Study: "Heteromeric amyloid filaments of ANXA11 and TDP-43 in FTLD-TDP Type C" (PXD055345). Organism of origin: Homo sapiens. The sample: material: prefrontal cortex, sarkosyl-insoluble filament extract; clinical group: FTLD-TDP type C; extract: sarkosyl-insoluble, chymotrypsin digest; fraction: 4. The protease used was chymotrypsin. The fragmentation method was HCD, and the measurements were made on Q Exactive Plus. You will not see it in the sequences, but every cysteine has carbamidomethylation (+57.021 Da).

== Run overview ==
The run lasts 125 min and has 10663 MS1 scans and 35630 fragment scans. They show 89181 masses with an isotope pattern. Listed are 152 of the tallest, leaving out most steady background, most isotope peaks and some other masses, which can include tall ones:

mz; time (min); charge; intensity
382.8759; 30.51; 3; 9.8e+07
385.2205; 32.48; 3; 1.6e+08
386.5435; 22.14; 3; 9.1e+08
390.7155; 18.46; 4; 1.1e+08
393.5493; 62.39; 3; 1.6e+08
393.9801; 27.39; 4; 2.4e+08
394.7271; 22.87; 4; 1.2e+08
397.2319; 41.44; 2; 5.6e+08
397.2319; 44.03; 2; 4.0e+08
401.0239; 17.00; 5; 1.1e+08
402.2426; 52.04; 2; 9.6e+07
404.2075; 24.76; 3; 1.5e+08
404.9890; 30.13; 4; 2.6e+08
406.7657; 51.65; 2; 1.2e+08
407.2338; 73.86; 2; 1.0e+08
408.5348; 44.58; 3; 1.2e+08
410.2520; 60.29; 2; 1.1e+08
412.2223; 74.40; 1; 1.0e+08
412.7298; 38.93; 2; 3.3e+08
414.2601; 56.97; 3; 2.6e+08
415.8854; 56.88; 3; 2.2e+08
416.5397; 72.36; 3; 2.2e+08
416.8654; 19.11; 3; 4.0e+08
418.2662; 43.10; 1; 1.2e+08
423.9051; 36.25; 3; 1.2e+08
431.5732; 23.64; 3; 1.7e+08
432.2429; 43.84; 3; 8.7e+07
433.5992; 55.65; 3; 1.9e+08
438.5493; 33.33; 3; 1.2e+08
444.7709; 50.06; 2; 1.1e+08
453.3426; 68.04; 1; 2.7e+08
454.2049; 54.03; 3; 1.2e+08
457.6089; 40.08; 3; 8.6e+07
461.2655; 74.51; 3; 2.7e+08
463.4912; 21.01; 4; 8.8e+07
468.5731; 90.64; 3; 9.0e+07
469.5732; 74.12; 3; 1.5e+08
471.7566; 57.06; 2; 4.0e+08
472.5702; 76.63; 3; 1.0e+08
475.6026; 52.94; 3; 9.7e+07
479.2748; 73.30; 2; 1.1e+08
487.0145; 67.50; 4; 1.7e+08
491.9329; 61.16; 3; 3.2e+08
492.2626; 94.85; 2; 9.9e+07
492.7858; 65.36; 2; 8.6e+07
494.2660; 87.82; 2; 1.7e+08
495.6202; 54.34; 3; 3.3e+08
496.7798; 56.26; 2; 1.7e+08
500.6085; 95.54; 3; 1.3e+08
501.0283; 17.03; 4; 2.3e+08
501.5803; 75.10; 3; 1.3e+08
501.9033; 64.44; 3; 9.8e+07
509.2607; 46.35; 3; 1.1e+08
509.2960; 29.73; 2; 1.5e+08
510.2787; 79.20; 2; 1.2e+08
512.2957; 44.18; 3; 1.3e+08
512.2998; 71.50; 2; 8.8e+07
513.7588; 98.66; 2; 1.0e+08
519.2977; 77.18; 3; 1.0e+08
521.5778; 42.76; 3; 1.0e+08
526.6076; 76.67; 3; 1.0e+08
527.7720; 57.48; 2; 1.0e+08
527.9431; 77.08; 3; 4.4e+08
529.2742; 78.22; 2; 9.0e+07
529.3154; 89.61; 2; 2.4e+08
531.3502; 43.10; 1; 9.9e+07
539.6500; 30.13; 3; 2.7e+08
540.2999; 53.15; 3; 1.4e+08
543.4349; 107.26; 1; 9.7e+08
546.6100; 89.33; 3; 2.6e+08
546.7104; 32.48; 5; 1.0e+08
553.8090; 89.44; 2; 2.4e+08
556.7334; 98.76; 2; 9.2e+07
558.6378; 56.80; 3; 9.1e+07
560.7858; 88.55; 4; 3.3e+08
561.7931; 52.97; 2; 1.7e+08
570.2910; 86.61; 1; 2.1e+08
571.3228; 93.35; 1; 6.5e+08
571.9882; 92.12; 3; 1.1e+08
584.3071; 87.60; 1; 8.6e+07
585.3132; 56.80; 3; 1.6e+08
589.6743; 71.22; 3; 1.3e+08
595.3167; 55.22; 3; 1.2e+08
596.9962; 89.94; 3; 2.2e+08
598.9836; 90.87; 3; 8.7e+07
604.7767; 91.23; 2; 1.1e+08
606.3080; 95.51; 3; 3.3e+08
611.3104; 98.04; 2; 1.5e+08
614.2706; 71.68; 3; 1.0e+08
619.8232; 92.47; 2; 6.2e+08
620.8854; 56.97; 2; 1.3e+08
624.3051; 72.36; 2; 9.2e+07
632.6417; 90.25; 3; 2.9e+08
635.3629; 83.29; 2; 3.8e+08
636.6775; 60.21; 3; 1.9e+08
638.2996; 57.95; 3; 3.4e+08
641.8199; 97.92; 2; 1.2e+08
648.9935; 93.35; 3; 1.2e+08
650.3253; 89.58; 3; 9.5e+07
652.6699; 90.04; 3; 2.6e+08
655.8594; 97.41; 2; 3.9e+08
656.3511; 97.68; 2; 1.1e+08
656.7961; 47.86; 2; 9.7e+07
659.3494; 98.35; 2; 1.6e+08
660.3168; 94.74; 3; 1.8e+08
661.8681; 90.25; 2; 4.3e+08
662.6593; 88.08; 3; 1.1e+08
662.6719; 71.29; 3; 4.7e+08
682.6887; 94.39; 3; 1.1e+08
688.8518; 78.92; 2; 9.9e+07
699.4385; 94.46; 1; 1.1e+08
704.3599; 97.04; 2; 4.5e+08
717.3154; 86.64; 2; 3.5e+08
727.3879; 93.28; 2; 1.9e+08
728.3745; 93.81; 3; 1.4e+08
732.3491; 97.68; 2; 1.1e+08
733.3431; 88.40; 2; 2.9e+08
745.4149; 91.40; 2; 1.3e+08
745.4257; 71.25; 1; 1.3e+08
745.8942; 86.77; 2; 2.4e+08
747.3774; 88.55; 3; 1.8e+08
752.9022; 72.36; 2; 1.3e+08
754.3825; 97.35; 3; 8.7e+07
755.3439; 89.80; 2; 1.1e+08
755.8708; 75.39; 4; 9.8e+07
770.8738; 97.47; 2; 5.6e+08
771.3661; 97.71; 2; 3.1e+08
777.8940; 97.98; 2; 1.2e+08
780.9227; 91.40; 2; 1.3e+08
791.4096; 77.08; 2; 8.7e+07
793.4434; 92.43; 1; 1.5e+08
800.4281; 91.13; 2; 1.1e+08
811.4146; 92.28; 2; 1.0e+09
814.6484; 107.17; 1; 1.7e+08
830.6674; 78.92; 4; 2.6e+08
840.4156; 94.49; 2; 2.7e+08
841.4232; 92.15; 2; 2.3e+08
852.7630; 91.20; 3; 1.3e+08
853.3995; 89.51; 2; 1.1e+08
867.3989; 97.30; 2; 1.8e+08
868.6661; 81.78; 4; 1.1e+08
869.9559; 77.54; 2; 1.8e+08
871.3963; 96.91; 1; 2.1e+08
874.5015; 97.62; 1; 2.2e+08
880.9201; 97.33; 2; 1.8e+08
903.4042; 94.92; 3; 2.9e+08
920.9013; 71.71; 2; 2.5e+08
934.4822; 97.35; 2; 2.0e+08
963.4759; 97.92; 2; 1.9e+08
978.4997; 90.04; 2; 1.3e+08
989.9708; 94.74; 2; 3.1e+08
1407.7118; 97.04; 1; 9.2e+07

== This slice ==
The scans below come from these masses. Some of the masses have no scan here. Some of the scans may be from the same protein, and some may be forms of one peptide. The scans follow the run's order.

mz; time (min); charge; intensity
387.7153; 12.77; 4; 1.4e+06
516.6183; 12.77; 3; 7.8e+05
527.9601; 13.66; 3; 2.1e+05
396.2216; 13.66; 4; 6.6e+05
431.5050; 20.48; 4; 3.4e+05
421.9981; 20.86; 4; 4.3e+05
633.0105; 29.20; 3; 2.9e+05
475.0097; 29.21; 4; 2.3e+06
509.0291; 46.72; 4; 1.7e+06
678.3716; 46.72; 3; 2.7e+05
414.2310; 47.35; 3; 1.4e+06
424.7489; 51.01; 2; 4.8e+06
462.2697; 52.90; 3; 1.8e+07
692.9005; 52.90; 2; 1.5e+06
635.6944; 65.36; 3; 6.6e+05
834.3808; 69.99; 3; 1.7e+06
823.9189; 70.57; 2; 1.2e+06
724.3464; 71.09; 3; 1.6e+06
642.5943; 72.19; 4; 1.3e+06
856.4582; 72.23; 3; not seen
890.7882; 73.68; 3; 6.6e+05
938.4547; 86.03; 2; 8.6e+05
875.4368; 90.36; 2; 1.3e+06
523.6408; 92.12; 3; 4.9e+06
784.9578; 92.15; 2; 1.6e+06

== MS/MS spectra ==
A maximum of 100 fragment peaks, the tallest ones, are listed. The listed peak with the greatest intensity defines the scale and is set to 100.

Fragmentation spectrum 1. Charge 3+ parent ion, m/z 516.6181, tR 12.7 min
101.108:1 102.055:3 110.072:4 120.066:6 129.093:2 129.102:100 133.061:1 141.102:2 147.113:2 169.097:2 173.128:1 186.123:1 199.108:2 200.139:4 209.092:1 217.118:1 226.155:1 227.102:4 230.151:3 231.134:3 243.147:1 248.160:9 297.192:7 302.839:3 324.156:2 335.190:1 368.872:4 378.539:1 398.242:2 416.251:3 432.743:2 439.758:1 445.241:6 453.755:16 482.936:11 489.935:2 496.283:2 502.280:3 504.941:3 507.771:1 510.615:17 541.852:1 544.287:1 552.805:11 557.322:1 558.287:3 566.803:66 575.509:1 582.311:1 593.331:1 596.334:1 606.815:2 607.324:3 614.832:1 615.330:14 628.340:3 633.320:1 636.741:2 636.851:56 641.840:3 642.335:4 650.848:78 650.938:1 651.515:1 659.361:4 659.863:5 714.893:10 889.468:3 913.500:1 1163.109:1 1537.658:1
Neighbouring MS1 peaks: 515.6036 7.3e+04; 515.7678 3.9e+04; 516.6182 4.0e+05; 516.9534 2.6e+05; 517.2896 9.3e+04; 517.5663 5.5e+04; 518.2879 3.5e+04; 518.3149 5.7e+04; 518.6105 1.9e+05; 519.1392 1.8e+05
Ions assigned:
* 101.108 = imm. K
* 102.055 = y1-H2O
* 110.072 = imm. H
* 120.066 = y1
* 141.102 = int(PA-CO)
* 169.097 = int(PA)
* 199.108 = int(PE-CO)
* 200.139 = int(AK)
* 209.092 = int(PE-H2O)
* 227.102 = int(PE)
* 230.151 = y2-H2O
* 231.134 = y2-NH3
* 248.160 = y2
* 297.192 = int(PAK)
* 324.156 = int(PEP)
* 398.242 = y4-H2O
* 416.251 = y4
* 445.241 = b7-NH3++
* 453.755 = b7++
* 502.280 = b8++
* 510.615 = parent-H2O+++
* 558.287 = b9-NH3++
* 566.803 = b9++
* 606.815 = b10-NH3++
* 615.330 = b10++
* 641.840 = b11-H2O++
* 650.848 = b11++
* 714.893 = b12++
* 889.468 = b7-NH3
Sequence: HRRSQLQPEPAKT, 0.99
Source protein: ERC protein 2 (ERC2, O15083)

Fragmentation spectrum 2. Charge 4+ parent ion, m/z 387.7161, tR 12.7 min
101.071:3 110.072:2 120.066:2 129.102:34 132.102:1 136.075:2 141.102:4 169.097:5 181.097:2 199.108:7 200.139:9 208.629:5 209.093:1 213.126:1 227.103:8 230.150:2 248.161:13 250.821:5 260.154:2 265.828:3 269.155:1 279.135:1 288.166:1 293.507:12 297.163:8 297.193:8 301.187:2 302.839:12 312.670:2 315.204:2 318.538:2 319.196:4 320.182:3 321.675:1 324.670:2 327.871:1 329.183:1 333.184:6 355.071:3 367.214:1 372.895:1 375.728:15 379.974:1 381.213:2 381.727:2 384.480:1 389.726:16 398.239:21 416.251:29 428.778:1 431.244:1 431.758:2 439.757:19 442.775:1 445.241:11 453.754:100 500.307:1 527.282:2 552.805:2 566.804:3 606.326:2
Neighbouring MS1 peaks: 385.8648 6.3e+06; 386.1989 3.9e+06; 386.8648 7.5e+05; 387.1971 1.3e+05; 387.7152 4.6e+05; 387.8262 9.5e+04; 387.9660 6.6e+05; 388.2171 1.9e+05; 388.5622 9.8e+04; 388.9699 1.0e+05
The same neutral mass as scan 1, at another charge and at about the same time. Shared peaks include that scan's b7++, b9++, y1, y2 and y4.
Ions assigned:
* 101.071 = imm. Q
* 110.072 = imm. H
* 120.066 = y1
* 141.102 = int(PA-CO)
* 169.097 = int(PA)
* 199.108 = int(PE-CO)
* 200.139 = int(AK)
* 208.629 = y4++
* 209.093 = int(PE-H2O)
* 227.103 = int(PE)
* 230.150 = y2-H2O
* 248.161 = y2
* 260.154 = b6+++
* 269.155 = b4++
* 297.193 = int(PAK)
* 301.187 = y3-H2O
* 302.839 = b7+++
* 312.670 = y6-H2O++
* 319.196 = y3
* 321.675 = y6++
* 324.670 = b5-NH3++
* 329.183 = int(SQL)
* 333.184 = b5++
* 381.213 = b6-NH3++
* 389.726 = b6++
* 398.239 = y4-H2O
* 416.251 = y4
* 445.241 = b7-NH3++
* 453.754 = b7++
* 527.282 = y5-H2O
* 566.804 = b9++
* 606.326 = b10-H2O++
Sequence: HRRSQLQPEPAKT, 0.99
Source protein: ERC protein 2 (ERC2, O15083)

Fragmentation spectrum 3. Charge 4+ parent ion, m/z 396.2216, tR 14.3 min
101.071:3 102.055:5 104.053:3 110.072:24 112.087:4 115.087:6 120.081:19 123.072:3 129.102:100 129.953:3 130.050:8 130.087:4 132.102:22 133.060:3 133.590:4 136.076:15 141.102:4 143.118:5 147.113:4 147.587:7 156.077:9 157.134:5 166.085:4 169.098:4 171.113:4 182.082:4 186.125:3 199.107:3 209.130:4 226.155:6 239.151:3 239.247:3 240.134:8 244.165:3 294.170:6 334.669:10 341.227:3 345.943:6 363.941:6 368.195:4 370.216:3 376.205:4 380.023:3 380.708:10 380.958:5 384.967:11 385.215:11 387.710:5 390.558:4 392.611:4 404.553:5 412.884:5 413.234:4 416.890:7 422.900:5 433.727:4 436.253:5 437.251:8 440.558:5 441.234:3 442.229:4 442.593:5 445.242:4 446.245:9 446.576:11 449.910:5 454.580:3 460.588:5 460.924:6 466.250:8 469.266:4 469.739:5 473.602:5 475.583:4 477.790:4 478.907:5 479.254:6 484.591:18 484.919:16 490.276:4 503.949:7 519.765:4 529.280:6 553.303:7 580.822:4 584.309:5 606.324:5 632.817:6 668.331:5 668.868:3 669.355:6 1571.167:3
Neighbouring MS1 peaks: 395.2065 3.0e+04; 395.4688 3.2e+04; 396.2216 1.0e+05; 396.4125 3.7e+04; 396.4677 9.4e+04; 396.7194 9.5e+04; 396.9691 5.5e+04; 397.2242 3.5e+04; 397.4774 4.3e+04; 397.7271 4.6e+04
Ions assigned:
* 101.071 = imm. Q
* 104.053 = imm. M
* 110.072 = imm. H
* 112.087 = imm. R-NH3
* 132.102 = y1
* 147.587 = b2++
* 294.170 = b2
* 334.669 = b5++
* 446.245 = b11+++
* 446.576 = b11+++ M+1
* 519.765 = b8++
* 553.303 = b4
* 668.331 = b5
* 668.868 = b11++
Sequence: RHMKDQNKKVANL, 0.99
Source protein: ERC protein 2 (ERC2, O15083)

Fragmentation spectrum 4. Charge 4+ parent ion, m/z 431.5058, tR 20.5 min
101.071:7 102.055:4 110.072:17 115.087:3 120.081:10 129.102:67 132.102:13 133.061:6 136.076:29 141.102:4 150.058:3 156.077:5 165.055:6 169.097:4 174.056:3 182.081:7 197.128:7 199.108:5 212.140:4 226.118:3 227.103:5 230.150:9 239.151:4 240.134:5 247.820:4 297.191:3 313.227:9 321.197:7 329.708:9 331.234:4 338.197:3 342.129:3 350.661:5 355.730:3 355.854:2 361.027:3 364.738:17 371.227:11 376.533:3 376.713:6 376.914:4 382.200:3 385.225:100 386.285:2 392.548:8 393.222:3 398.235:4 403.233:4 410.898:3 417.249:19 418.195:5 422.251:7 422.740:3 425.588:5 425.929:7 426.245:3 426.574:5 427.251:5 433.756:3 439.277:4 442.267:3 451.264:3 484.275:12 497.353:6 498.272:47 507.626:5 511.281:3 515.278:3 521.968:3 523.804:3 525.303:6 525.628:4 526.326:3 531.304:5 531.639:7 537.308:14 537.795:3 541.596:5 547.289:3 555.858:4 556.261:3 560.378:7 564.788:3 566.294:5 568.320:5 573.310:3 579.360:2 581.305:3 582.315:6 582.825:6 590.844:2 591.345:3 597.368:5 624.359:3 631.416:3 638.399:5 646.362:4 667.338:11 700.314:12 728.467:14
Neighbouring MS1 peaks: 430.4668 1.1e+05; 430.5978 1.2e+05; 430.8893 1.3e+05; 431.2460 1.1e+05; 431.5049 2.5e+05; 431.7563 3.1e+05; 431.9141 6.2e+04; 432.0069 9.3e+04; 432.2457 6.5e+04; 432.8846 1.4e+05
Ions assigned:
* 101.071 = imm. Q
* 102.055 = imm. E
* 132.102 = y1
* 297.191 = int(PAK)
* 321.197 = b5++
* 331.234 = y3
* 355.730 = y7-H2O++
* 364.738 = y7++
* 376.713 = b6-NH3++
* 385.225 = b6++
* 427.251 = parent-NH3++++
* 433.756 = b7++
* 498.272 = b8++
* 507.626 = b13+++
* 531.304 = b14+++
* 531.639 = b14+++ M+1
* 537.795 = b9-H2O++
* 560.378 = y5
* 573.310 = b10-H2O++
* 582.315 = b10++
* 597.368 = int(PAKTKA)
* 624.359 = b5-NH3
* 631.416 = y6
* 646.362 = b11++
* 728.467 = y7
Sequence: RRSQLQPEPAKTKAL, 0.99
Source protein: ERC protein 2 (ERC2, O15083)

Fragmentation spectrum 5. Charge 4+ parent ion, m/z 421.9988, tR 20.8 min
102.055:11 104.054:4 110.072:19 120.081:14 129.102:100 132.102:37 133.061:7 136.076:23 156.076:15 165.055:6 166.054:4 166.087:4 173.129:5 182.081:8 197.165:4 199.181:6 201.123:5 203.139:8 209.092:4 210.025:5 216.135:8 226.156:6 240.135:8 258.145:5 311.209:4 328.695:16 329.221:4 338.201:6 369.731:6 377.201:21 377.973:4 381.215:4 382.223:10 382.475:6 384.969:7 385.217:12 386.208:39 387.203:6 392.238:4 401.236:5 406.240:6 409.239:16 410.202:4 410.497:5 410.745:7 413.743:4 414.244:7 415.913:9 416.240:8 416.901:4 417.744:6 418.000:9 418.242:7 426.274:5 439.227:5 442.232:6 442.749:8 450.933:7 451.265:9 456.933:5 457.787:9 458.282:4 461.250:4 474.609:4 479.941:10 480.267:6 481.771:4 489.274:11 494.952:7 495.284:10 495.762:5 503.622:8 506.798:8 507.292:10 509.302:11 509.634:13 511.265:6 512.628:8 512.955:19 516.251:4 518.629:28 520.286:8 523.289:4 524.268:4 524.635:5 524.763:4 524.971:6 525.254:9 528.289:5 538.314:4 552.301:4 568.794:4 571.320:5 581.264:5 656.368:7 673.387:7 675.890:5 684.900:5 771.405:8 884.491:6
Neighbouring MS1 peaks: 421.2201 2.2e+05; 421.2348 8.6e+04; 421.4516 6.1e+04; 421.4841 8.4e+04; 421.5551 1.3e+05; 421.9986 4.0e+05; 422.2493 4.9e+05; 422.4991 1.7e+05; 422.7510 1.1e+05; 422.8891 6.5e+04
Ions assigned:
* 102.055 = imm. E
* 132.102 = y1
* 203.139 = y2
* 328.695 = b5++
* 338.201 = b8+++
* 377.201 = b6-H2O++
* 381.215 = b9+++
* 386.208 = b6++
* 392.238 = y7-H2O++
* 414.244 = b3
* 417.744 = parent-NH3++++
* 442.749 = b7++
* 456.933 = b11+++
* 457.787 = y8++
* 494.952 = b12+++
* 495.284 = b12+++ M+1
* 506.798 = b8++
* 511.265 = b4-NH3
* 518.629 = b13+++
* 528.289 = b4
* 571.320 = b9++
* 673.387 = y6
* 675.890 = b11-H2O++
* 684.900 = b11++
* 771.405 = b6
* 884.491 = b7
Sequence: RKENKDLKEKVNAL, 0.99
Source protein: ERC protein 2 (ERC2, O15083)

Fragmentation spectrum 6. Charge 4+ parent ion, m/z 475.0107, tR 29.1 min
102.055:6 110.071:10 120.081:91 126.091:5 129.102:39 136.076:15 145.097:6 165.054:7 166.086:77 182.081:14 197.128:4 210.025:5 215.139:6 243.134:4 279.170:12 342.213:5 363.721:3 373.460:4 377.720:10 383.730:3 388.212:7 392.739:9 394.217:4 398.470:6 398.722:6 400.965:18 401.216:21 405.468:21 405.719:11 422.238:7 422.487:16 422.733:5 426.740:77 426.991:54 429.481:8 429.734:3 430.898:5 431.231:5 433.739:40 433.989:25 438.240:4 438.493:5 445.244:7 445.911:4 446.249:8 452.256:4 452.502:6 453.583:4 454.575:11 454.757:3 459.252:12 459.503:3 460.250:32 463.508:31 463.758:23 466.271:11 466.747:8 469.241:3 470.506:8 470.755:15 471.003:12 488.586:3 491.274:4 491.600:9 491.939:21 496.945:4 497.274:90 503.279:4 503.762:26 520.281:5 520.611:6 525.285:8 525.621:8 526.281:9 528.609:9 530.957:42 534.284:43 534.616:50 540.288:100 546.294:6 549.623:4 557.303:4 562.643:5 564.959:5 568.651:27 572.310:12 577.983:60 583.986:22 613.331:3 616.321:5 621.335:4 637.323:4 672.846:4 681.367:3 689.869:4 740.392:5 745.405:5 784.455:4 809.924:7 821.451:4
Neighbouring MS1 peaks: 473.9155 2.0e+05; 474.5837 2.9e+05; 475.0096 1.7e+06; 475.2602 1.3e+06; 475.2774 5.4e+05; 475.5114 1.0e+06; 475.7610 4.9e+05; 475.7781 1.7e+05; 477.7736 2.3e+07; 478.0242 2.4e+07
Ions assigned:
* 102.055 = imm. E
* 110.071 = imm. H
* 120.081 = imm. F
* 166.086 = y1
* 279.170 = y2
* 377.720 = b6++
* 388.212 = b9+++
* 430.898 = b10+++
* 431.231 = b10+++ M+1
* 446.249 = b7++
* 454.575 = b11+++
* 470.506 = parent-H2O++++
* 470.755 = parent-NH3++++
* 471.003 = parent-NH3++++ M+1
* 497.274 = b12+++
* 503.762 = b8++
* 540.288 = b13+++
* 577.983 = b14+++
* 637.323 = b10-NH3++
* 672.846 = b11-NH3++
* 681.367 = b11++
* 745.405 = b12++
* 809.924 = b13++
Sequence: RRLQAEHDRQAKELF, 0.98
Source protein: ERC protein 2 (ERC2, O15083)

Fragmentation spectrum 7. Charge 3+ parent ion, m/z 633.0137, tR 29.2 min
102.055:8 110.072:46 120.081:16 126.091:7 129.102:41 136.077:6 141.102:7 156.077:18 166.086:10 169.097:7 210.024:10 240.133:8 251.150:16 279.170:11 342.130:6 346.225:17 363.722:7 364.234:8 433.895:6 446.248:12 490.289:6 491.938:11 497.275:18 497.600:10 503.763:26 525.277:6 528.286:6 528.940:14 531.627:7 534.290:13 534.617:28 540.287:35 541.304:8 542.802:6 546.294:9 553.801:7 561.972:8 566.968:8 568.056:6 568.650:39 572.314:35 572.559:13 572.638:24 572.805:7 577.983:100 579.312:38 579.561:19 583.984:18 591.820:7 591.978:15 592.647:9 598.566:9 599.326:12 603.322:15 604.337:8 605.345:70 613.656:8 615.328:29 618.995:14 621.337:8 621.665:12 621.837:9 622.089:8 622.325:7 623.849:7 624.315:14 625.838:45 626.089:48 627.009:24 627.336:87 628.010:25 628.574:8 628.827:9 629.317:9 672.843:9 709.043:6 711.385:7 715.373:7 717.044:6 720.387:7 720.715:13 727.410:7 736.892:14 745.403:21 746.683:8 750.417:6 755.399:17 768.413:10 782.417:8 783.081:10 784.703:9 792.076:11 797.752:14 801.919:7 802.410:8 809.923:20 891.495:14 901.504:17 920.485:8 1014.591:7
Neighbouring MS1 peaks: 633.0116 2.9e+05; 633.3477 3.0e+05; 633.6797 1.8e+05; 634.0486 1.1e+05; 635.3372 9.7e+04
Ions assigned:
* 102.055 = imm. E
* 110.072 = imm. H
* 120.081 = imm. F
* 166.086 = y1
* 279.170 = y2
* 446.248 = b7++
* 503.763 = b8++
* 528.940 = y13+++
* 572.805 = b9-H2O++
* 627.009 = parent-H2O+++
* 627.336 = parent-NH3+++
* 672.843 = b11-NH3++
* 736.892 = b12-NH3++
* 745.403 = b12++
* 809.923 = b13++
* 891.495 = b7
Sequence: RRLQAEHDRQAKELF, 0.45 / something unlisted, 0.55
Source protein: ERC protein 2 (ERC2, O15083), if the peptide is right

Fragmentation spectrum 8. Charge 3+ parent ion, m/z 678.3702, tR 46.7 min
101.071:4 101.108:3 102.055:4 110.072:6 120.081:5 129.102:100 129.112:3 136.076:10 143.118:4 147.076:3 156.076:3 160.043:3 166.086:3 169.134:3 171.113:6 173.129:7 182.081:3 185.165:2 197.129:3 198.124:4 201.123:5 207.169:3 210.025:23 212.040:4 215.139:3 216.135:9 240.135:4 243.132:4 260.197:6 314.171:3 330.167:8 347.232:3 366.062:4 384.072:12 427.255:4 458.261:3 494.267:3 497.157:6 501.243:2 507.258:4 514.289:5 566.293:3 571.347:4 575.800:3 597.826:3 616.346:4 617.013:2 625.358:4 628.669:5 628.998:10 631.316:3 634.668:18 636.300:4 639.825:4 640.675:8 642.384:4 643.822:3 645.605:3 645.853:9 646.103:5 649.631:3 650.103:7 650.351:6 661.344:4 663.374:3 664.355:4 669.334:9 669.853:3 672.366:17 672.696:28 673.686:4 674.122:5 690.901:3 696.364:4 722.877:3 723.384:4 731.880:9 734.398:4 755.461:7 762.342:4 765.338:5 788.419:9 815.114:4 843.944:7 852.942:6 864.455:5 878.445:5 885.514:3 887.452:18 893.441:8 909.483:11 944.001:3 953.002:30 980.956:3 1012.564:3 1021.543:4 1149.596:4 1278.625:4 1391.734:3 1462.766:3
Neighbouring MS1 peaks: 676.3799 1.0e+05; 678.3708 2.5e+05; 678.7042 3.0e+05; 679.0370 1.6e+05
Ions assigned:
* 101.071 = imm. Q
* 101.108 = a1
* 102.055 = imm. E
* 198.124 = b2-H2O
* 216.135 = b2
* 260.197 = y2
* 314.171 = int(EIA)
* 330.167 = int(SLE)
* 347.232 = y3
* 427.255 = int(LEIA)
* 458.261 = b4
* 507.258 = y4
* 566.293 = y9-H2O++
* 571.347 = b5
* 625.358 = b6-NH3
* 631.316 = y10-NH3++
* 636.300 = y5
* 639.825 = y10++
* 642.384 = b6
* 672.366 = parent-H2O+++
* 672.696 = parent-NH3+++
* 690.901 = b12-NH3++
* 696.364 = y11++
* 722.877 = y12-H2O++
* 723.384 = y12-H2O++ M+1
* 731.880 = y12++
* 755.461 = b7
* 765.338 = y6
* 788.419 = y13++
* 843.944 = b14++
* 852.942 = y14++
* 878.445 = b15-H2O++
* 887.452 = b15++
* 893.441 = y7
* 909.483 = y15++
* 944.001 = y16-H2O++
* 953.002 = y16++
* 1012.564 = b9
* 1021.543 = y8
* 1149.596 = y9
* 1278.625 = y10
* 1391.734 = y11
* 1462.766 = y12
Sequence: KSLEIAIEQKKEECSKL, 0.99
Source protein: ERC protein 2 (ERC2, O15083)

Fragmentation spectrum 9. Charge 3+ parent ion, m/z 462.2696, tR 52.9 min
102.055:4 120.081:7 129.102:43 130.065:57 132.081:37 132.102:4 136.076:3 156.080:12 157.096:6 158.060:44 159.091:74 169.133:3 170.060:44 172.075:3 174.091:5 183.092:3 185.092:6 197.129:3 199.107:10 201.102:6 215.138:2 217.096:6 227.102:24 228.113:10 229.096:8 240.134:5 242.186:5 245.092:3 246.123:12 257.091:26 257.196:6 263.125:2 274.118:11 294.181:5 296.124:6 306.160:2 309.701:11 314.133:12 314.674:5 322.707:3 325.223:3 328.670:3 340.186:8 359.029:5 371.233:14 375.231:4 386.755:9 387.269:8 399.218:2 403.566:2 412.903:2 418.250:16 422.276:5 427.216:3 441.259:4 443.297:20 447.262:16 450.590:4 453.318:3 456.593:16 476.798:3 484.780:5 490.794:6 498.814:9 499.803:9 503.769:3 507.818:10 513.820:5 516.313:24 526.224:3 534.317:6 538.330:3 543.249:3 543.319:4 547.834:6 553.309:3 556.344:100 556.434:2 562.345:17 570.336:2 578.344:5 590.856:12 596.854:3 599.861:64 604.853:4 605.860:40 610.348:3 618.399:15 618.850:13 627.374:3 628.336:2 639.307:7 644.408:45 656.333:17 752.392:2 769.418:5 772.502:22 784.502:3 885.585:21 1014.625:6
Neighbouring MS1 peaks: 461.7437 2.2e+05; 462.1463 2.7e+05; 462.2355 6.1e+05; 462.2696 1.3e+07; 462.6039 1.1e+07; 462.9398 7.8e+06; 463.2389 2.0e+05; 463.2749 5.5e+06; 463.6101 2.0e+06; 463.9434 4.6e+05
Ions assigned:
* 102.055 = imm. E
* 132.102 = y1
* 157.096 = int(SP-CO)
* 159.091 = imm. W
* 185.092 = int(SP)
* 199.107 = int(PE-CO)
* 227.102 = int(PE)
* 242.186 = int(LK)
* 246.123 = a2
* 257.196 = int(KK)
* 274.118 = b2
* 296.124 = int(SPE-H2O)
* 314.133 = int(SPE)
* 322.707 = y5++
* 340.186 = int(PEL)
* 371.233 = y9+++
* 386.755 = y6++
* 387.269 = y3
* 427.216 = int(SPEL)
* 443.297 = y7++
* 456.593 = parent-NH3+++
* 498.814 = y8-H2O++
* 507.818 = y8++
* 516.313 = y4
* 547.834 = y9-NH3++
* 556.344 = y9++
* 590.856 = y10-H2O++
* 599.861 = y10++
* 644.408 = y5
* 772.502 = y6
* 885.585 = y7
* 1014.625 = y8
Sequence: WSPELKKERVL, 0.99
Source protein: ERC protein 2 (ERC2, O15083)
Probable co-eluting peptide: QERELLPVKKF (3+), giving y2 294.181, y3 422.276, b4 543.249, y5 618.399, b5 656.333, b6 769.418

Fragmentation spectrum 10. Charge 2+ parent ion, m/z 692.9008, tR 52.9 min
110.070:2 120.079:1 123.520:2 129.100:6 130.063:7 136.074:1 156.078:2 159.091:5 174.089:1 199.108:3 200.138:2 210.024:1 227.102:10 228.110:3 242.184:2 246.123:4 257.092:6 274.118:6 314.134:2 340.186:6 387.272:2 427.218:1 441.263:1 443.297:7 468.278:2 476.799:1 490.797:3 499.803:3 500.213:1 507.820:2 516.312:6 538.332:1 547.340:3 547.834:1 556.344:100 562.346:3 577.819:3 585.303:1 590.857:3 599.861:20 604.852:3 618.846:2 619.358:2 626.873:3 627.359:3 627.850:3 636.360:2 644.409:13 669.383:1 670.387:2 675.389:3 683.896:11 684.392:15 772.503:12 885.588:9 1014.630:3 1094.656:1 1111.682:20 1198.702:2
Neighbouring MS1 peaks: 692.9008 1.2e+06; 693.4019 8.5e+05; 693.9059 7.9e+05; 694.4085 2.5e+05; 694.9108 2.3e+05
Same neutral mass as scan 9, at another charge and at about the same time. Shared peaks include scan 9's y5, y6, y7, y7++, y8, y8++, y9++ and y10++.
Ions assigned:
* 159.091 = imm. W
* 199.108 = int(PE-CO)
* 227.102 = int(PE)
* 242.184 = int(LK)
* 246.123 = a2
* 274.118 = b2
* 314.134 = int(SPE)
* 340.186 = int(PEL)
* 387.272 = y3
* 427.218 = int(SPEL)
* 443.297 = y7++
* 468.278 = int(PELK)
* 500.213 = b4
* 507.820 = y8++
* 516.312 = y4
* 547.340 = y9-H2O++
* 547.834 = y9-NH3++
* 556.344 = y9++
* 577.819 = b9++
* 590.857 = y10-H2O++
* 599.861 = y10++
* 627.359 = b10++
* 644.409 = y5
* 683.896 = parent-H2O++
* 684.392 = parent-NH3++
* 772.503 = y6
* 885.588 = y7
* 1014.630 = y8
* 1094.656 = y9-NH3
* 1111.682 = y9
Sequence: WSPELKKERVL, 0.99
Source protein: ERC protein 2 (ERC2, O15083)

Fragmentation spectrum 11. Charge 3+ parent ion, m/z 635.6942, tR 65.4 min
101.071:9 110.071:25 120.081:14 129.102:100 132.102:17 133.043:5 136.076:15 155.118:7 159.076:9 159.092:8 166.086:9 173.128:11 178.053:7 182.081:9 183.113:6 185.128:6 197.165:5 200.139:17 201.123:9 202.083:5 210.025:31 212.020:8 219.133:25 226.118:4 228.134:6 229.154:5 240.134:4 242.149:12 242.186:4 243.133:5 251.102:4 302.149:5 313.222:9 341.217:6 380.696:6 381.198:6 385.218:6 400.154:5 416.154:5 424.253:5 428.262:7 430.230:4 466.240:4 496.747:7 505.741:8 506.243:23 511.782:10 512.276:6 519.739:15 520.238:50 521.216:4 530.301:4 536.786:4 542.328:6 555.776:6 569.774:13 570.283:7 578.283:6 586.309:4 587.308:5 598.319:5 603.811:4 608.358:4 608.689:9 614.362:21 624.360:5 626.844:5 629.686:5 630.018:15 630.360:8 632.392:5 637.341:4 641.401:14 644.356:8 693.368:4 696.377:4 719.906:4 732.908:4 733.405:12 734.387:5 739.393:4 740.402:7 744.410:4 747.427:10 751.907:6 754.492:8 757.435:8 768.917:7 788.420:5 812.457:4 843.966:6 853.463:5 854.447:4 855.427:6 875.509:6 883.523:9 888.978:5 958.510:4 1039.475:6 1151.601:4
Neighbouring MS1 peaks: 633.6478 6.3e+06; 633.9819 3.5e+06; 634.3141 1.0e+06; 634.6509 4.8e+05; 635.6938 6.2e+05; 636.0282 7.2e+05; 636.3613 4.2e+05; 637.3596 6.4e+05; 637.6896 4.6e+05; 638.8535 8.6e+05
Ions assigned:
* 101.071 = imm. Q
* 132.102 = y1
* 183.113 = b2-NH3
* 200.139 = b2
* 201.123 = y2-H2O
* 219.133 = y2
* 313.222 = b3
* 424.253 = b4-NH3
* 511.782 = y9++
* 542.328 = b5
* 614.362 = parent-CH4SO+++
* 624.360 = b6-NH3
* 629.686 = parent-H2O+++
* 630.018 = parent-NH3+++
* 632.392 = y6
* 637.341 = b11++
* 641.401 = b6
* 732.908 = y13++
* 747.427 = y7
* 751.907 = b13++
* 754.492 = b7
* 788.420 = y14-NH3++
* 843.966 = b15++
* 853.463 = y15++
* 875.509 = y8
* 883.523 = b8
* 888.978 = y16++
* 1151.601 = y10
Sequence: KALQTVIEM(+15.99)KDTKIASL, 0.99
Source protein: ERC protein 2 (ERC2, O15083)

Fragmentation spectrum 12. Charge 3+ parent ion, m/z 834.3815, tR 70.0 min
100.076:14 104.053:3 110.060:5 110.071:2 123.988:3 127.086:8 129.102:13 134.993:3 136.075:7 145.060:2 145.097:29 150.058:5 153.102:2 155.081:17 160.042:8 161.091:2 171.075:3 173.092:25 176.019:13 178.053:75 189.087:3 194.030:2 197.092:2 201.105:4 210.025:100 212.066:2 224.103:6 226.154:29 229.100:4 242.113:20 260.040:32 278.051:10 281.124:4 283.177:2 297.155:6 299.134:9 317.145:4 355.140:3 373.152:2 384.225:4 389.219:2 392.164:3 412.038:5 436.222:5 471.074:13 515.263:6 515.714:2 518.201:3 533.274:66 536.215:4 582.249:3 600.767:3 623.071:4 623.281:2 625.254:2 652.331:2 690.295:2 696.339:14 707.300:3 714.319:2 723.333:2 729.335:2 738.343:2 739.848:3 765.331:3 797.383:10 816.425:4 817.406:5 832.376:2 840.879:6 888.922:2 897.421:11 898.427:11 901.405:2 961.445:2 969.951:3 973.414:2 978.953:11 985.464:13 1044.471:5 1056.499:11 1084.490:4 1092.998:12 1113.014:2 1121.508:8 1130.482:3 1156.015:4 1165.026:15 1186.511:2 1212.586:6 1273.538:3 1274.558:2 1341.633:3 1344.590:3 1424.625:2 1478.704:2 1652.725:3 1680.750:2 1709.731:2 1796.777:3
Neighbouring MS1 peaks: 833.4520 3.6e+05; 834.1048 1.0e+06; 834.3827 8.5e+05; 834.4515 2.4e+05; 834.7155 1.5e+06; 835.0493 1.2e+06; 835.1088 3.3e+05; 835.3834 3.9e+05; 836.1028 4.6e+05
Ions assigned:
* 104.053 = imm. M
* 110.071 = imm. H
* 136.075 = imm. Y
* 145.060 = int(SG)
* 145.097 = a2
* 150.058 = y1
* 155.081 = b2-H2O
* 161.091 = int(TS-CO)
* 171.075 = int(TS-H2O)
* 173.092 = b2
* 189.087 = int(TS)
* 201.105 = int(PM-CO)
* 226.154 = int(PK)
* 229.100 = int(PM)
* 242.113 = b3-H2O
* 283.177 = int(PKG)
* 299.134 = b4-H2O
* 317.145 = b4
* 373.152 = int(SGPM)
* 384.225 = int(PKGT)
* 389.219 = int(YPK)
* 392.164 = int(PMY)
* 436.222 = y4
* 515.263 = y5-H2O
* 533.274 = y5
* 690.295 = b7-H2O
* 696.339 = y6
* 714.319 = b14-H2O++
* 739.848 = y14++
* 797.383 = y7
* 840.879 = y16++
* 897.421 = y17++
* 898.427 = y8
* 969.951 = y18-H2O++
* 978.953 = y18++
* 985.464 = y9
* 1044.471 = y19++
* 1056.499 = y10
* 1084.490 = y20-NH3++
* 1092.998 = y20++
* 1121.508 = y21++
* 1156.015 = y22-H2O++
* 1165.026 = y22++
* 1212.586 = y12
* 1341.633 = y13
* 1478.704 = y14
* 1680.750 = y16
Sequence: ATSGPMYLSDHEGVASTTYPKGTM, 0.99
Source protein: ERC protein 2 (ERC2, O15083)

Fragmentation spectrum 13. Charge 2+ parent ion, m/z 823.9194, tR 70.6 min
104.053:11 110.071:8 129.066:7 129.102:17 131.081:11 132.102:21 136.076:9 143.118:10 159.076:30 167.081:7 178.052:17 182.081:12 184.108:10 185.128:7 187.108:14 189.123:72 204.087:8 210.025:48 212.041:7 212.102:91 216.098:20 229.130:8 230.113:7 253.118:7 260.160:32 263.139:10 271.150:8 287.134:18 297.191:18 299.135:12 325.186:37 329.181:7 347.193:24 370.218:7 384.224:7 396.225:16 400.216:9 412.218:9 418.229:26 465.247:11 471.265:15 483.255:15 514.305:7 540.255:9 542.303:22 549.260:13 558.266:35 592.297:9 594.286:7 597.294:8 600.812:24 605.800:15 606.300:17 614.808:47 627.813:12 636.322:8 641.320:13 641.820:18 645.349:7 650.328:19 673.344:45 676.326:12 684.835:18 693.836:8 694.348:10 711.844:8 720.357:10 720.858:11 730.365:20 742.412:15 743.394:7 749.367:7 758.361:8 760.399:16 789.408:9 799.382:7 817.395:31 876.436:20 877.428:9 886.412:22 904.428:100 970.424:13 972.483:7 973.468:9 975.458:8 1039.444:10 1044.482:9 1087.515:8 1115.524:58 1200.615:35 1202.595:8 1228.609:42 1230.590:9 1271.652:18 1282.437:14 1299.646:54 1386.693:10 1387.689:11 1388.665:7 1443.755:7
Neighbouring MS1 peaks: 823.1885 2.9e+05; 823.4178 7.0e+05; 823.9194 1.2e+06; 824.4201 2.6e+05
Ions assigned:
* 104.053 = imm. M
* 129.066 = int(AG)
* 131.081 = int(AS-CO)
* 132.102 = y1
* 159.076 = int(AS)
* 184.108 = int(PN-CO)
* 185.128 = int(IA)
* 189.123 = y2
* 212.102 = int(PN)
* 216.098 = int(SAG)
* 230.113 = int(ASA)
* 260.160 = y3
* 271.150 = b3
* 287.134 = int(ASAG)
* 299.135 = int(SPN)
* 325.186 = int(PNI)
* 329.181 = y4-H2O
* 347.193 = y4
* 370.218 = b4
* 396.225 = int(PNIA)
* 400.216 = y5-H2O
* 412.218 = int(SPNI)
* 418.229 = y5
* 471.265 = b5
* 483.255 = int(PNIAS)
* 514.305 = a6
* 542.303 = b6
* 549.260 = b12-H2O++
* 558.266 = b12++
* 605.800 = b13-H2O++
* 606.300 = b13-NH3++
* 614.808 = b13++
* 641.320 = b14-H2O++
* 641.820 = b14-H2O++ M+1
* 645.349 = y7
* 650.328 = b14++
* 673.344 = b7
* 684.835 = b15-H2O++
* 693.836 = b15++
* 720.357 = b16-H2O++
* 720.858 = b16-H2O++ M+1
* 730.365 = b8
* 742.412 = y8
* 799.382 = b9-H2O
* 817.395 = b9
* 876.436 = a10
* 886.412 = b10-H2O
* 904.428 = b10
* 1087.515 = y12-NH3
* 1115.524 = b12
* 1200.615 = a13
* 1228.609 = b13
* 1271.652 = a14
* 1299.646 = b14
Sequence: GGRVTAMGSSPNIASAGL isolated at M+1, 0.99
Source protein: ERC protein 2 (ERC2, O15083)

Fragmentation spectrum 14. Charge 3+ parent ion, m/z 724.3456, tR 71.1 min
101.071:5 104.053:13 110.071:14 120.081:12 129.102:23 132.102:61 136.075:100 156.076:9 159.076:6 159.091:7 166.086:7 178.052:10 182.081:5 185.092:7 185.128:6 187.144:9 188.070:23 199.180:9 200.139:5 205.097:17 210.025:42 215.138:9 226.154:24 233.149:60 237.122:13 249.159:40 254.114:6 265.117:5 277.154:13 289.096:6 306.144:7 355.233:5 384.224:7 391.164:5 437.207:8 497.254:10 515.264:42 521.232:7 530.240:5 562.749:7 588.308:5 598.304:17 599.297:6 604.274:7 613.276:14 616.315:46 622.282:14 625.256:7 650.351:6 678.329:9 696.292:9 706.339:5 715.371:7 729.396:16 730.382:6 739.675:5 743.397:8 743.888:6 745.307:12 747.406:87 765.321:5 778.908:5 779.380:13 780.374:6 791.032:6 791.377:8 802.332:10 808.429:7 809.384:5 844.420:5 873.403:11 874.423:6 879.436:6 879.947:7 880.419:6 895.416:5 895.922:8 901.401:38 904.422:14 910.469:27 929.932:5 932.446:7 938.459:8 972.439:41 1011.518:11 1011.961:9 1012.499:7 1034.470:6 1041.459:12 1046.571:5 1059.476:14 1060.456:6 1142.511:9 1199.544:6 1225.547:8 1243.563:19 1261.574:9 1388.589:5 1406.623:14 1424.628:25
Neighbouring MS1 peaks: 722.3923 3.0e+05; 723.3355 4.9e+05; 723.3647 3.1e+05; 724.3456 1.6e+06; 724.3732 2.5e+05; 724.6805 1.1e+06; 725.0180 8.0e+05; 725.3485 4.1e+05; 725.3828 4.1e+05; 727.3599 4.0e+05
Ions assigned:
* 104.053 = imm. M
* 110.071 = imm. H
* 132.102 = y1
* 136.075 = imm. Y
* 159.076 = int(AS)
* 215.138 = y2-H2O
* 226.154 = int(PK)
* 233.149 = y2
* 237.122 = int(TY-CO)
* 249.159 = a2
* 265.117 = int(TY)
* 277.154 = b2
* 384.224 = int(PKGT)
* 391.164 = int(GTMT)
* 497.254 = y9-H2O++
* 515.264 = int(PKGTM)
* 521.232 = b10-H2O++
* 530.240 = b10++
* 616.315 = int(PKGTMT)
* 622.282 = b12-H2O++
* 650.351 = y6
* 729.396 = y7-H2O
* 730.382 = y7-NH3
* 745.307 = b6
* 747.406 = y7
* 802.332 = b7
* 873.403 = a8
* 895.416 = b17-H2O++
* 895.922 = b17-NH3++
* 901.401 = b8
* 904.422 = b17++
* 910.469 = y8
* 972.439 = b9
* 1011.518 = y9
* 1011.961 = b19-NH3++
* 1041.459 = b10-H2O
* 1059.476 = b10
* 1142.511 = b11-H2O
* 1243.563 = b12-H2O
* 1261.574 = b12
* 1406.623 = b13-H2O
* 1424.628 = b13
Sequence: YLSDHEGVASTTYPKGTMTL, 0.99
Source protein: ERC protein 2 (ERC2, O15083)

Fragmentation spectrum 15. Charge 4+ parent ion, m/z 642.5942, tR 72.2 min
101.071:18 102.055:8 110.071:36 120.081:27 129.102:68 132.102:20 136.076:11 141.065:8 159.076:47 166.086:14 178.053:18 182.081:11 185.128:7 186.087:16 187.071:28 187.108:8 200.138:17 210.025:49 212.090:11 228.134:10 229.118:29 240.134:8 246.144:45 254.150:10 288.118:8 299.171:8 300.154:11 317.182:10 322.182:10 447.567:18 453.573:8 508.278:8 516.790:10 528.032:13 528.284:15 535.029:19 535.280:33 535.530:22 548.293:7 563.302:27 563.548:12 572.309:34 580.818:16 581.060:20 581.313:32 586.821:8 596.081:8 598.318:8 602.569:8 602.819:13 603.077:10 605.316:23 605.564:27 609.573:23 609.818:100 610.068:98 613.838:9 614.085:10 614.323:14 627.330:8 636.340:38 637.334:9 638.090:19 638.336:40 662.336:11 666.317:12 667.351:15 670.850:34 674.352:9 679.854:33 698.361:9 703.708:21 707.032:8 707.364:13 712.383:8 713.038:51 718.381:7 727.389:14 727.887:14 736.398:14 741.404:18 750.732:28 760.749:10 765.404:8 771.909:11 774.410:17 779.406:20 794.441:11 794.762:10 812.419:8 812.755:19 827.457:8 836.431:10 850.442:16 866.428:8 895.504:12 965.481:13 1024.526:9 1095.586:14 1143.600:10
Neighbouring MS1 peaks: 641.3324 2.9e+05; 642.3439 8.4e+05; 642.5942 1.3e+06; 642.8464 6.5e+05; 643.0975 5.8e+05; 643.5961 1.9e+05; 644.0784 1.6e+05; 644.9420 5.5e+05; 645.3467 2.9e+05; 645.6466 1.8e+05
Ions assigned:
* 101.071 = imm. Q
* 102.055 = imm. E
* 110.071 = imm. H
* 132.102 = y1
* 159.076 = a2
* 187.071 = b2
* 228.134 = y2-H2O
* 229.118 = y2-NH3
* 246.144 = y2
* 288.118 = b3
* 299.171 = y8+++
* 300.154 = y3-NH3
* 317.182 = y3
* 322.182 = b6++
* 453.573 = b13+++
* 508.278 = b10++
* 548.293 = y10++
* 563.302 = b11-H2O++
* 572.309 = b11++
* 627.330 = b12-H2O++
* 636.340 = b12++
* 638.090 = parent-NH3++++
* 638.336 = parent-NH3++++ M+1
* 667.351 = b19+++
* 670.850 = b13-H2O++
* 679.854 = b13++
* 712.383 = y13++
* 713.038 = b20+++
* 727.389 = b14-H2O++
* 727.887 = b14-NH3++
* 736.398 = b14++
* 750.732 = b21+++
* 771.909 = b15++
* 774.410 = b22+++
* 812.419 = b23+++
* 812.755 = b23+++ M+1
* 836.431 = b16++
* 895.504 = y8
* 1024.526 = y9
* 1095.586 = y10
* 1143.600 = b11
Sequence: DATKARLASTQQSLAEKEAHLANL isolated at M+1, 0.99
Source protein: ERC protein 2 (ERC2, O15083)

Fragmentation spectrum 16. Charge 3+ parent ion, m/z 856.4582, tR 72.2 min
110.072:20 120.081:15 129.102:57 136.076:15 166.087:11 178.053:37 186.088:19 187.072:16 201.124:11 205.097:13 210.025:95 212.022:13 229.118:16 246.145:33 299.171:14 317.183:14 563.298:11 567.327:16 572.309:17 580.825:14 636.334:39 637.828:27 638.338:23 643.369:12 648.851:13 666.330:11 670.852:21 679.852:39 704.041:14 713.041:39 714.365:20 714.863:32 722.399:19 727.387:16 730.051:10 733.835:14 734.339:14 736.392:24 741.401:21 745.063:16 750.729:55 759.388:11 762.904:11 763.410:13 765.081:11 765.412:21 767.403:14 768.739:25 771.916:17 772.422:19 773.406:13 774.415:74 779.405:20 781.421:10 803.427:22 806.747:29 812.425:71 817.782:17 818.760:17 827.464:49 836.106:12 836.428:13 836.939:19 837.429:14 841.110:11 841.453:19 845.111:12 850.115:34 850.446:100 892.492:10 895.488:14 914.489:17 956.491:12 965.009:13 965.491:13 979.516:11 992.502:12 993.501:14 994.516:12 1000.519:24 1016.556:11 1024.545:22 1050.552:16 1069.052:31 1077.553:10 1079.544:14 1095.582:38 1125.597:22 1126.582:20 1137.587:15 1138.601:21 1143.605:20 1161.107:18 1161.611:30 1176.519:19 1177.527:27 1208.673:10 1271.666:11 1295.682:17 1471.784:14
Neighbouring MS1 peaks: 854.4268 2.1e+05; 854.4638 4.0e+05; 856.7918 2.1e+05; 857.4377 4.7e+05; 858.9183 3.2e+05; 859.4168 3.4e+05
Ions assigned:
* 110.072 = imm. H
* 187.072 = b2
* 229.118 = y2-NH3
* 246.145 = y2
* 299.171 = y3-H2O
* 317.183 = y3
* 563.298 = b11-H2O++
* 567.327 = y5
* 572.309 = b11++
* 636.334 = b12++
* 670.852 = b13-H2O++
* 679.852 = b13++
* 727.387 = b14-H2O++
* 736.392 = b14++
* 762.904 = b15-H2O++
* 763.410 = b15-NH3++
* 767.403 = y7
* 771.916 = b15++
* 772.422 = b15++ M+1
* 817.782 = y23+++
* 827.464 = b8
* 836.428 = b16++
* 850.115 = parent-H2O+++
* 850.446 = parent-NH3+++
* 895.488 = y8
* 914.489 = b9
* 956.491 = b18-NH3++
* 965.009 = b18++
* 1000.519 = b19++
* 1024.545 = y9
* 1069.052 = b20++
* 1077.553 = y10-H2O
* 1095.582 = y10
* 1125.597 = b21++
* 1126.582 = b11-NH3
* 1143.605 = b11
* 1161.107 = b22++
* 1161.611 = b22++ M+1
* 1208.673 = y11
* 1271.666 = b12
* 1295.682 = y12
* 1471.784 = b14
Sequence: DATKARLASTQQSLAEKEAHLANL isolated at M+1, 0.99
Source protein: ERC protein 2 (ERC2, O15083)

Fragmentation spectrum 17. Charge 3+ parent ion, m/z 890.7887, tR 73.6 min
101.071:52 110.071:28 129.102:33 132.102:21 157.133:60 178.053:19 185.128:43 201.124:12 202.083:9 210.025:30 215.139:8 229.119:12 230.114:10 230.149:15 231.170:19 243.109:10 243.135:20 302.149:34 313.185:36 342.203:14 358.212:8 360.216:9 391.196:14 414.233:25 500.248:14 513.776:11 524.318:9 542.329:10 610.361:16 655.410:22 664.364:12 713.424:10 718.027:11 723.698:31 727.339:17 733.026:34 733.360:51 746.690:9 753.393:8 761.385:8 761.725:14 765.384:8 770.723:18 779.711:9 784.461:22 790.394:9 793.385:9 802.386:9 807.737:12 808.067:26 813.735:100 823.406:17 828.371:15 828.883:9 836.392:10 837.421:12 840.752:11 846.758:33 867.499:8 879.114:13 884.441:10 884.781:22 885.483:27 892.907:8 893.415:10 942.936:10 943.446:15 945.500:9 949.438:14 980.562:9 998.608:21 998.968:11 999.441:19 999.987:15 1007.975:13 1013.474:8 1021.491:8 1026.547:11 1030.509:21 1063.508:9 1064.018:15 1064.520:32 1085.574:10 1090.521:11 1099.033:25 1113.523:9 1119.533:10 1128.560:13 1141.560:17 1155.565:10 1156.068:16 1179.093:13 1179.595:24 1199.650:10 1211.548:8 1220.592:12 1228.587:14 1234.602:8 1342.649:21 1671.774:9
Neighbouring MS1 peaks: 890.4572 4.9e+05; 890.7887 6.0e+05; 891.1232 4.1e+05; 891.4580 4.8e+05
Ions assigned:
* 101.071 = imm. Q
* 110.071 = imm. H
* 132.102 = y1
* 157.133 = a2
* 185.128 = b2
* 201.124 = int(LS)
* 202.083 = int(SN)
* 215.139 = int(TL)
* 229.119 = int(EV)
* 230.114 = int(QT)
* 230.149 = int(TK)
* 231.170 = y2
* 243.109 = int(NQ)
* 243.135 = int(LE)
* 313.185 = b3
* 342.203 = y3-H2O
* 360.216 = y3
* 414.233 = b4
* 513.776 = y8++
* 524.318 = b5-H2O
* 542.329 = b5
* 610.361 = y5
* 655.410 = b6
* 664.364 = b12++
* 727.339 = y12-NH3++
* 784.461 = b7
* 836.392 = y14++
* 867.499 = b8-H2O
* 884.441 = parent-H2O+++
* 884.781 = parent-NH3+++
* 893.415 = b16-H2O++
* 943.446 = y16++
* 980.562 = b9-H2O
* 998.608 = b9
* 998.968 = y17-H2O++
* 1007.975 = y17++
* 1021.491 = b18-H2O++
* 1026.547 = y8
* 1030.509 = b18++
* 1064.520 = y18++
* 1090.521 = b19-NH3++
* 1099.033 = b19++
* 1128.560 = y19++
* 1141.560 = y9
* 1155.565 = b20++
* 1156.068 = b20++ M+1
* 1179.093 = y20++
* 1179.595 = y20++ M+1
* 1199.650 = b11
* 1228.587 = y10
* 1234.602 = y21-NH3++
* 1342.649 = y11
* 1671.774 = y14
Sequence: ALQTKLETLSNQNSDCKQHIEVL isolated at M+1, 0.99
Source protein: ERC protein 2 (ERC2, O15083)

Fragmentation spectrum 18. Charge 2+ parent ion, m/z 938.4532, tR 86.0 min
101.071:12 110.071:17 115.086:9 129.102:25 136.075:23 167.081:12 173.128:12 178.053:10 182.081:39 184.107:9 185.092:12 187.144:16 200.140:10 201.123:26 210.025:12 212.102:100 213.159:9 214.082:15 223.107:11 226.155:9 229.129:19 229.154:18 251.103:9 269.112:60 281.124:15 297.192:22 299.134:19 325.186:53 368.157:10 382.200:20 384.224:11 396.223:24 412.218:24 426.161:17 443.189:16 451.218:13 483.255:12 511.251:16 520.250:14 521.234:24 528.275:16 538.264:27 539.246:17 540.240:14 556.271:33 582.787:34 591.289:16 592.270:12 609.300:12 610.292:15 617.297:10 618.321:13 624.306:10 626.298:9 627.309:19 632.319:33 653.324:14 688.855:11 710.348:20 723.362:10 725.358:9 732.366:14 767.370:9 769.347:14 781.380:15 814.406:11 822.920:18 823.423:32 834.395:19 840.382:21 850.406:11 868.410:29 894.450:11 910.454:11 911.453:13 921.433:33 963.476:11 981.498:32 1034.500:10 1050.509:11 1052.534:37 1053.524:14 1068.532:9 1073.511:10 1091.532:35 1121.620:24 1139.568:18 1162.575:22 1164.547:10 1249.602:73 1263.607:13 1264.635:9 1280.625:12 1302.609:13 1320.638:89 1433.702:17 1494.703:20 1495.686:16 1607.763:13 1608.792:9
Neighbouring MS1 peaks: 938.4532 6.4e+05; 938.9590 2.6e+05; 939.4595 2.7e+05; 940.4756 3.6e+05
Ions assigned:
* 110.071 = imm. H
* 136.075 = imm. Y
* 182.081 = y1
* 214.082 = b3-H2O
* 251.103 = y2-H2O
* 269.112 = y2
* 281.124 = int(SPN-H2O)
* 299.134 = int(SPN)
* 325.186 = int(PNI)
* 382.200 = y3
* 396.223 = int(PNIA)
* 412.218 = int(SPNI)
* 426.161 = b5-NH3
* 443.189 = b5
* 483.255 = int(PNIAS)
* 528.275 = a6
* 538.264 = b6-H2O
* 539.246 = b6-NH3
* 556.271 = b6
* 609.300 = b7-H2O
* 610.292 = b7-NH3
* 627.309 = b7
* 767.370 = b9-H2O
* 814.406 = y16-NH3++
* 822.920 = y16++
* 823.423 = y16++ M+1
* 834.395 = y7
* 921.433 = y8
* 1034.500 = y9
* 1073.511 = y10-H2O
* 1091.532 = y10
* 1162.575 = y11
* 1249.602 = y12
* 1263.607 = b14-NH3
* 1280.625 = b14
* 1302.609 = y13-H2O
* 1320.638 = y13
* 1433.702 = y14
* 1494.703 = b16
Sequence: GSSPNIASAGLSHTDVLSY, 0.99
Source protein: ERC protein 2 (ERC2, O15083)

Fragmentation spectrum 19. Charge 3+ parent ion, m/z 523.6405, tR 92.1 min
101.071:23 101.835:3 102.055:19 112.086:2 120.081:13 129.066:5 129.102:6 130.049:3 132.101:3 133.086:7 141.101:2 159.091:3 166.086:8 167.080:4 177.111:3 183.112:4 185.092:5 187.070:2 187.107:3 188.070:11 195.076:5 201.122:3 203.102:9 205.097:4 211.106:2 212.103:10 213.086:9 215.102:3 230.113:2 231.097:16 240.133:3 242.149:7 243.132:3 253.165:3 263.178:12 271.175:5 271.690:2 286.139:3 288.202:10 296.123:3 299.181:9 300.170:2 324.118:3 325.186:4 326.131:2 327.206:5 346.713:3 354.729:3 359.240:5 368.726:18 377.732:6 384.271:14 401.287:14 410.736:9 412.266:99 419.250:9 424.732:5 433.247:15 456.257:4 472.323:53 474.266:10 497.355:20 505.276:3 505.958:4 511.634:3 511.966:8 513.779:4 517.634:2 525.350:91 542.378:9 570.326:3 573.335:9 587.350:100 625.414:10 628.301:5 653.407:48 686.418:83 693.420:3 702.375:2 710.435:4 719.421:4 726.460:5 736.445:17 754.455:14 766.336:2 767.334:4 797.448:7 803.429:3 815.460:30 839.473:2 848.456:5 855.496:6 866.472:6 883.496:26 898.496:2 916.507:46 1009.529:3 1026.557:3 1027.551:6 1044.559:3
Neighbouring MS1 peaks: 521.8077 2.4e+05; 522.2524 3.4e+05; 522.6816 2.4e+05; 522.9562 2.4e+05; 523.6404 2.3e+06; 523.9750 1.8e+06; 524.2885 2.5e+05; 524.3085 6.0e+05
Ions assigned:
* 101.071 = imm. Q
* 102.055 = imm. E
* 112.086 = imm. R-NH3
* 132.101 = y1
* 187.070 = int(DA)
* 187.107 = int(VD-CO)
* 203.102 = int(TE-CO)
* 212.103 = int(QT-H2O)
* 213.086 = int(TE-H2O)
* 215.102 = int(VD)
* 230.113 = int(QT)
* 231.097 = int(TE)
* 242.149 = int(LQ)
* 263.178 = b5++
* 271.175 = y2-NH3
* 286.139 = int(VDA)
* 288.202 = y2
* 299.181 = b3
* 327.206 = b6++
* 368.726 = b7-H2O++
* 377.732 = b7++
* 384.271 = a4
* 401.287 = y3
* 412.266 = b4
* 433.247 = b8-H2O++
* 456.257 = int(DALR)
* 472.323 = y4
* 497.355 = a5
* 513.779 = y9-H2O++
* 517.634 = parent-H2O+++
* 525.350 = b5
* 570.326 = y5-NH3
* 587.350 = y5
* 625.414 = a6
* 653.407 = b6
* 686.418 = y6
* 726.460 = a7
* 736.445 = b7-H2O
* 754.455 = b7
* 797.448 = y7-H2O
* 815.460 = y7
* 855.496 = a8
* 866.472 = b8-NH3
* 883.496 = b8
* 898.496 = y8-H2O
* 916.507 = y8
* 1026.557 = y9-H2O
* 1044.559 = y9
Sequence: RAAILQTEVDALRL, 0.99
Source protein: ERC protein 2 (ERC2, O15083) (or a close relative)

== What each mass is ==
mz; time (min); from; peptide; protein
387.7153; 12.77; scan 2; HRRSQLQPEPAKT; ERC2
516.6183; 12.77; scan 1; HRRSQLQPEPAKT; ERC2
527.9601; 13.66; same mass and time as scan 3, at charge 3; RHMKDQNKKVANL; ERC2
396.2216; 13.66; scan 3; RHMKDQNKKVANL; ERC2
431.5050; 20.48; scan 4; RRSQLQPEPAKTKAL; ERC2
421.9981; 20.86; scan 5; RKENKDLKEKVNAL; ERC2
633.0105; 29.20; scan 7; RRLQAEHDRQAKELF (only a guess); ERC2, if the peptide is right
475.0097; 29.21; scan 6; RRLQAEHDRQAKELF; ERC2
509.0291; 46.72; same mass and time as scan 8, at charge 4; KSLEIAIEQKKEECSKL; ERC2
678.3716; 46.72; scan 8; KSLEIAIEQKKEECSKL; ERC2
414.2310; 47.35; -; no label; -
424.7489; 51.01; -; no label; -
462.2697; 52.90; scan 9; WSPELKKERVL; ERC2
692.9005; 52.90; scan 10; WSPELKKERVL; ERC2
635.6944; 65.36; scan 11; KALQTVIEM(+15.99)KDTKIASL; ERC2
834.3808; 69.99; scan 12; ATSGPMYLSDHEGVASTTYPKGTM; ERC2
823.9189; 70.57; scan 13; GGRVTAMGSSPNIASAGL isolated at M+1; ERC2
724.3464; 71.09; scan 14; YLSDHEGVASTTYPKGTMTL; ERC2
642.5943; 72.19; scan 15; DATKARLASTQQSLAEKEAHLANL isolated at M+1; ERC2
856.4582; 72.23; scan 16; DATKARLASTQQSLAEKEAHLANL isolated at M+1; ERC2
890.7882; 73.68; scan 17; ALQTKLETLSNQNSDCKQHIEVL isolated at M+1; ERC2
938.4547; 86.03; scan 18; GSSPNIASAGLSHTDVLSY; ERC2
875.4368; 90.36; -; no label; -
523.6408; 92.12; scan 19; RAAILQTEVDALRL; ERC2 (or a close relative)
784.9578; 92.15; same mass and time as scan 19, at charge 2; RAAILQTEVDALRL; ERC2 (or a close relative)

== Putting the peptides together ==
- Scans 1, 2, 3, 4, 5, 6, 8, 9, 10, 11, 12, 13, 14, 15, 16, 17, 18 and 19: 15 peptides of ERC protein 2 (ERC2, O15083). These scans cover residues 57-82, 92-117, 186-196, 264-278, 361-390, 452-474, 484-497, 619-632, 665-681, 756-768 and 817-840 of its 957 residues. 1 of the peptides could also come from a close relative. Scan 7 may belong here too.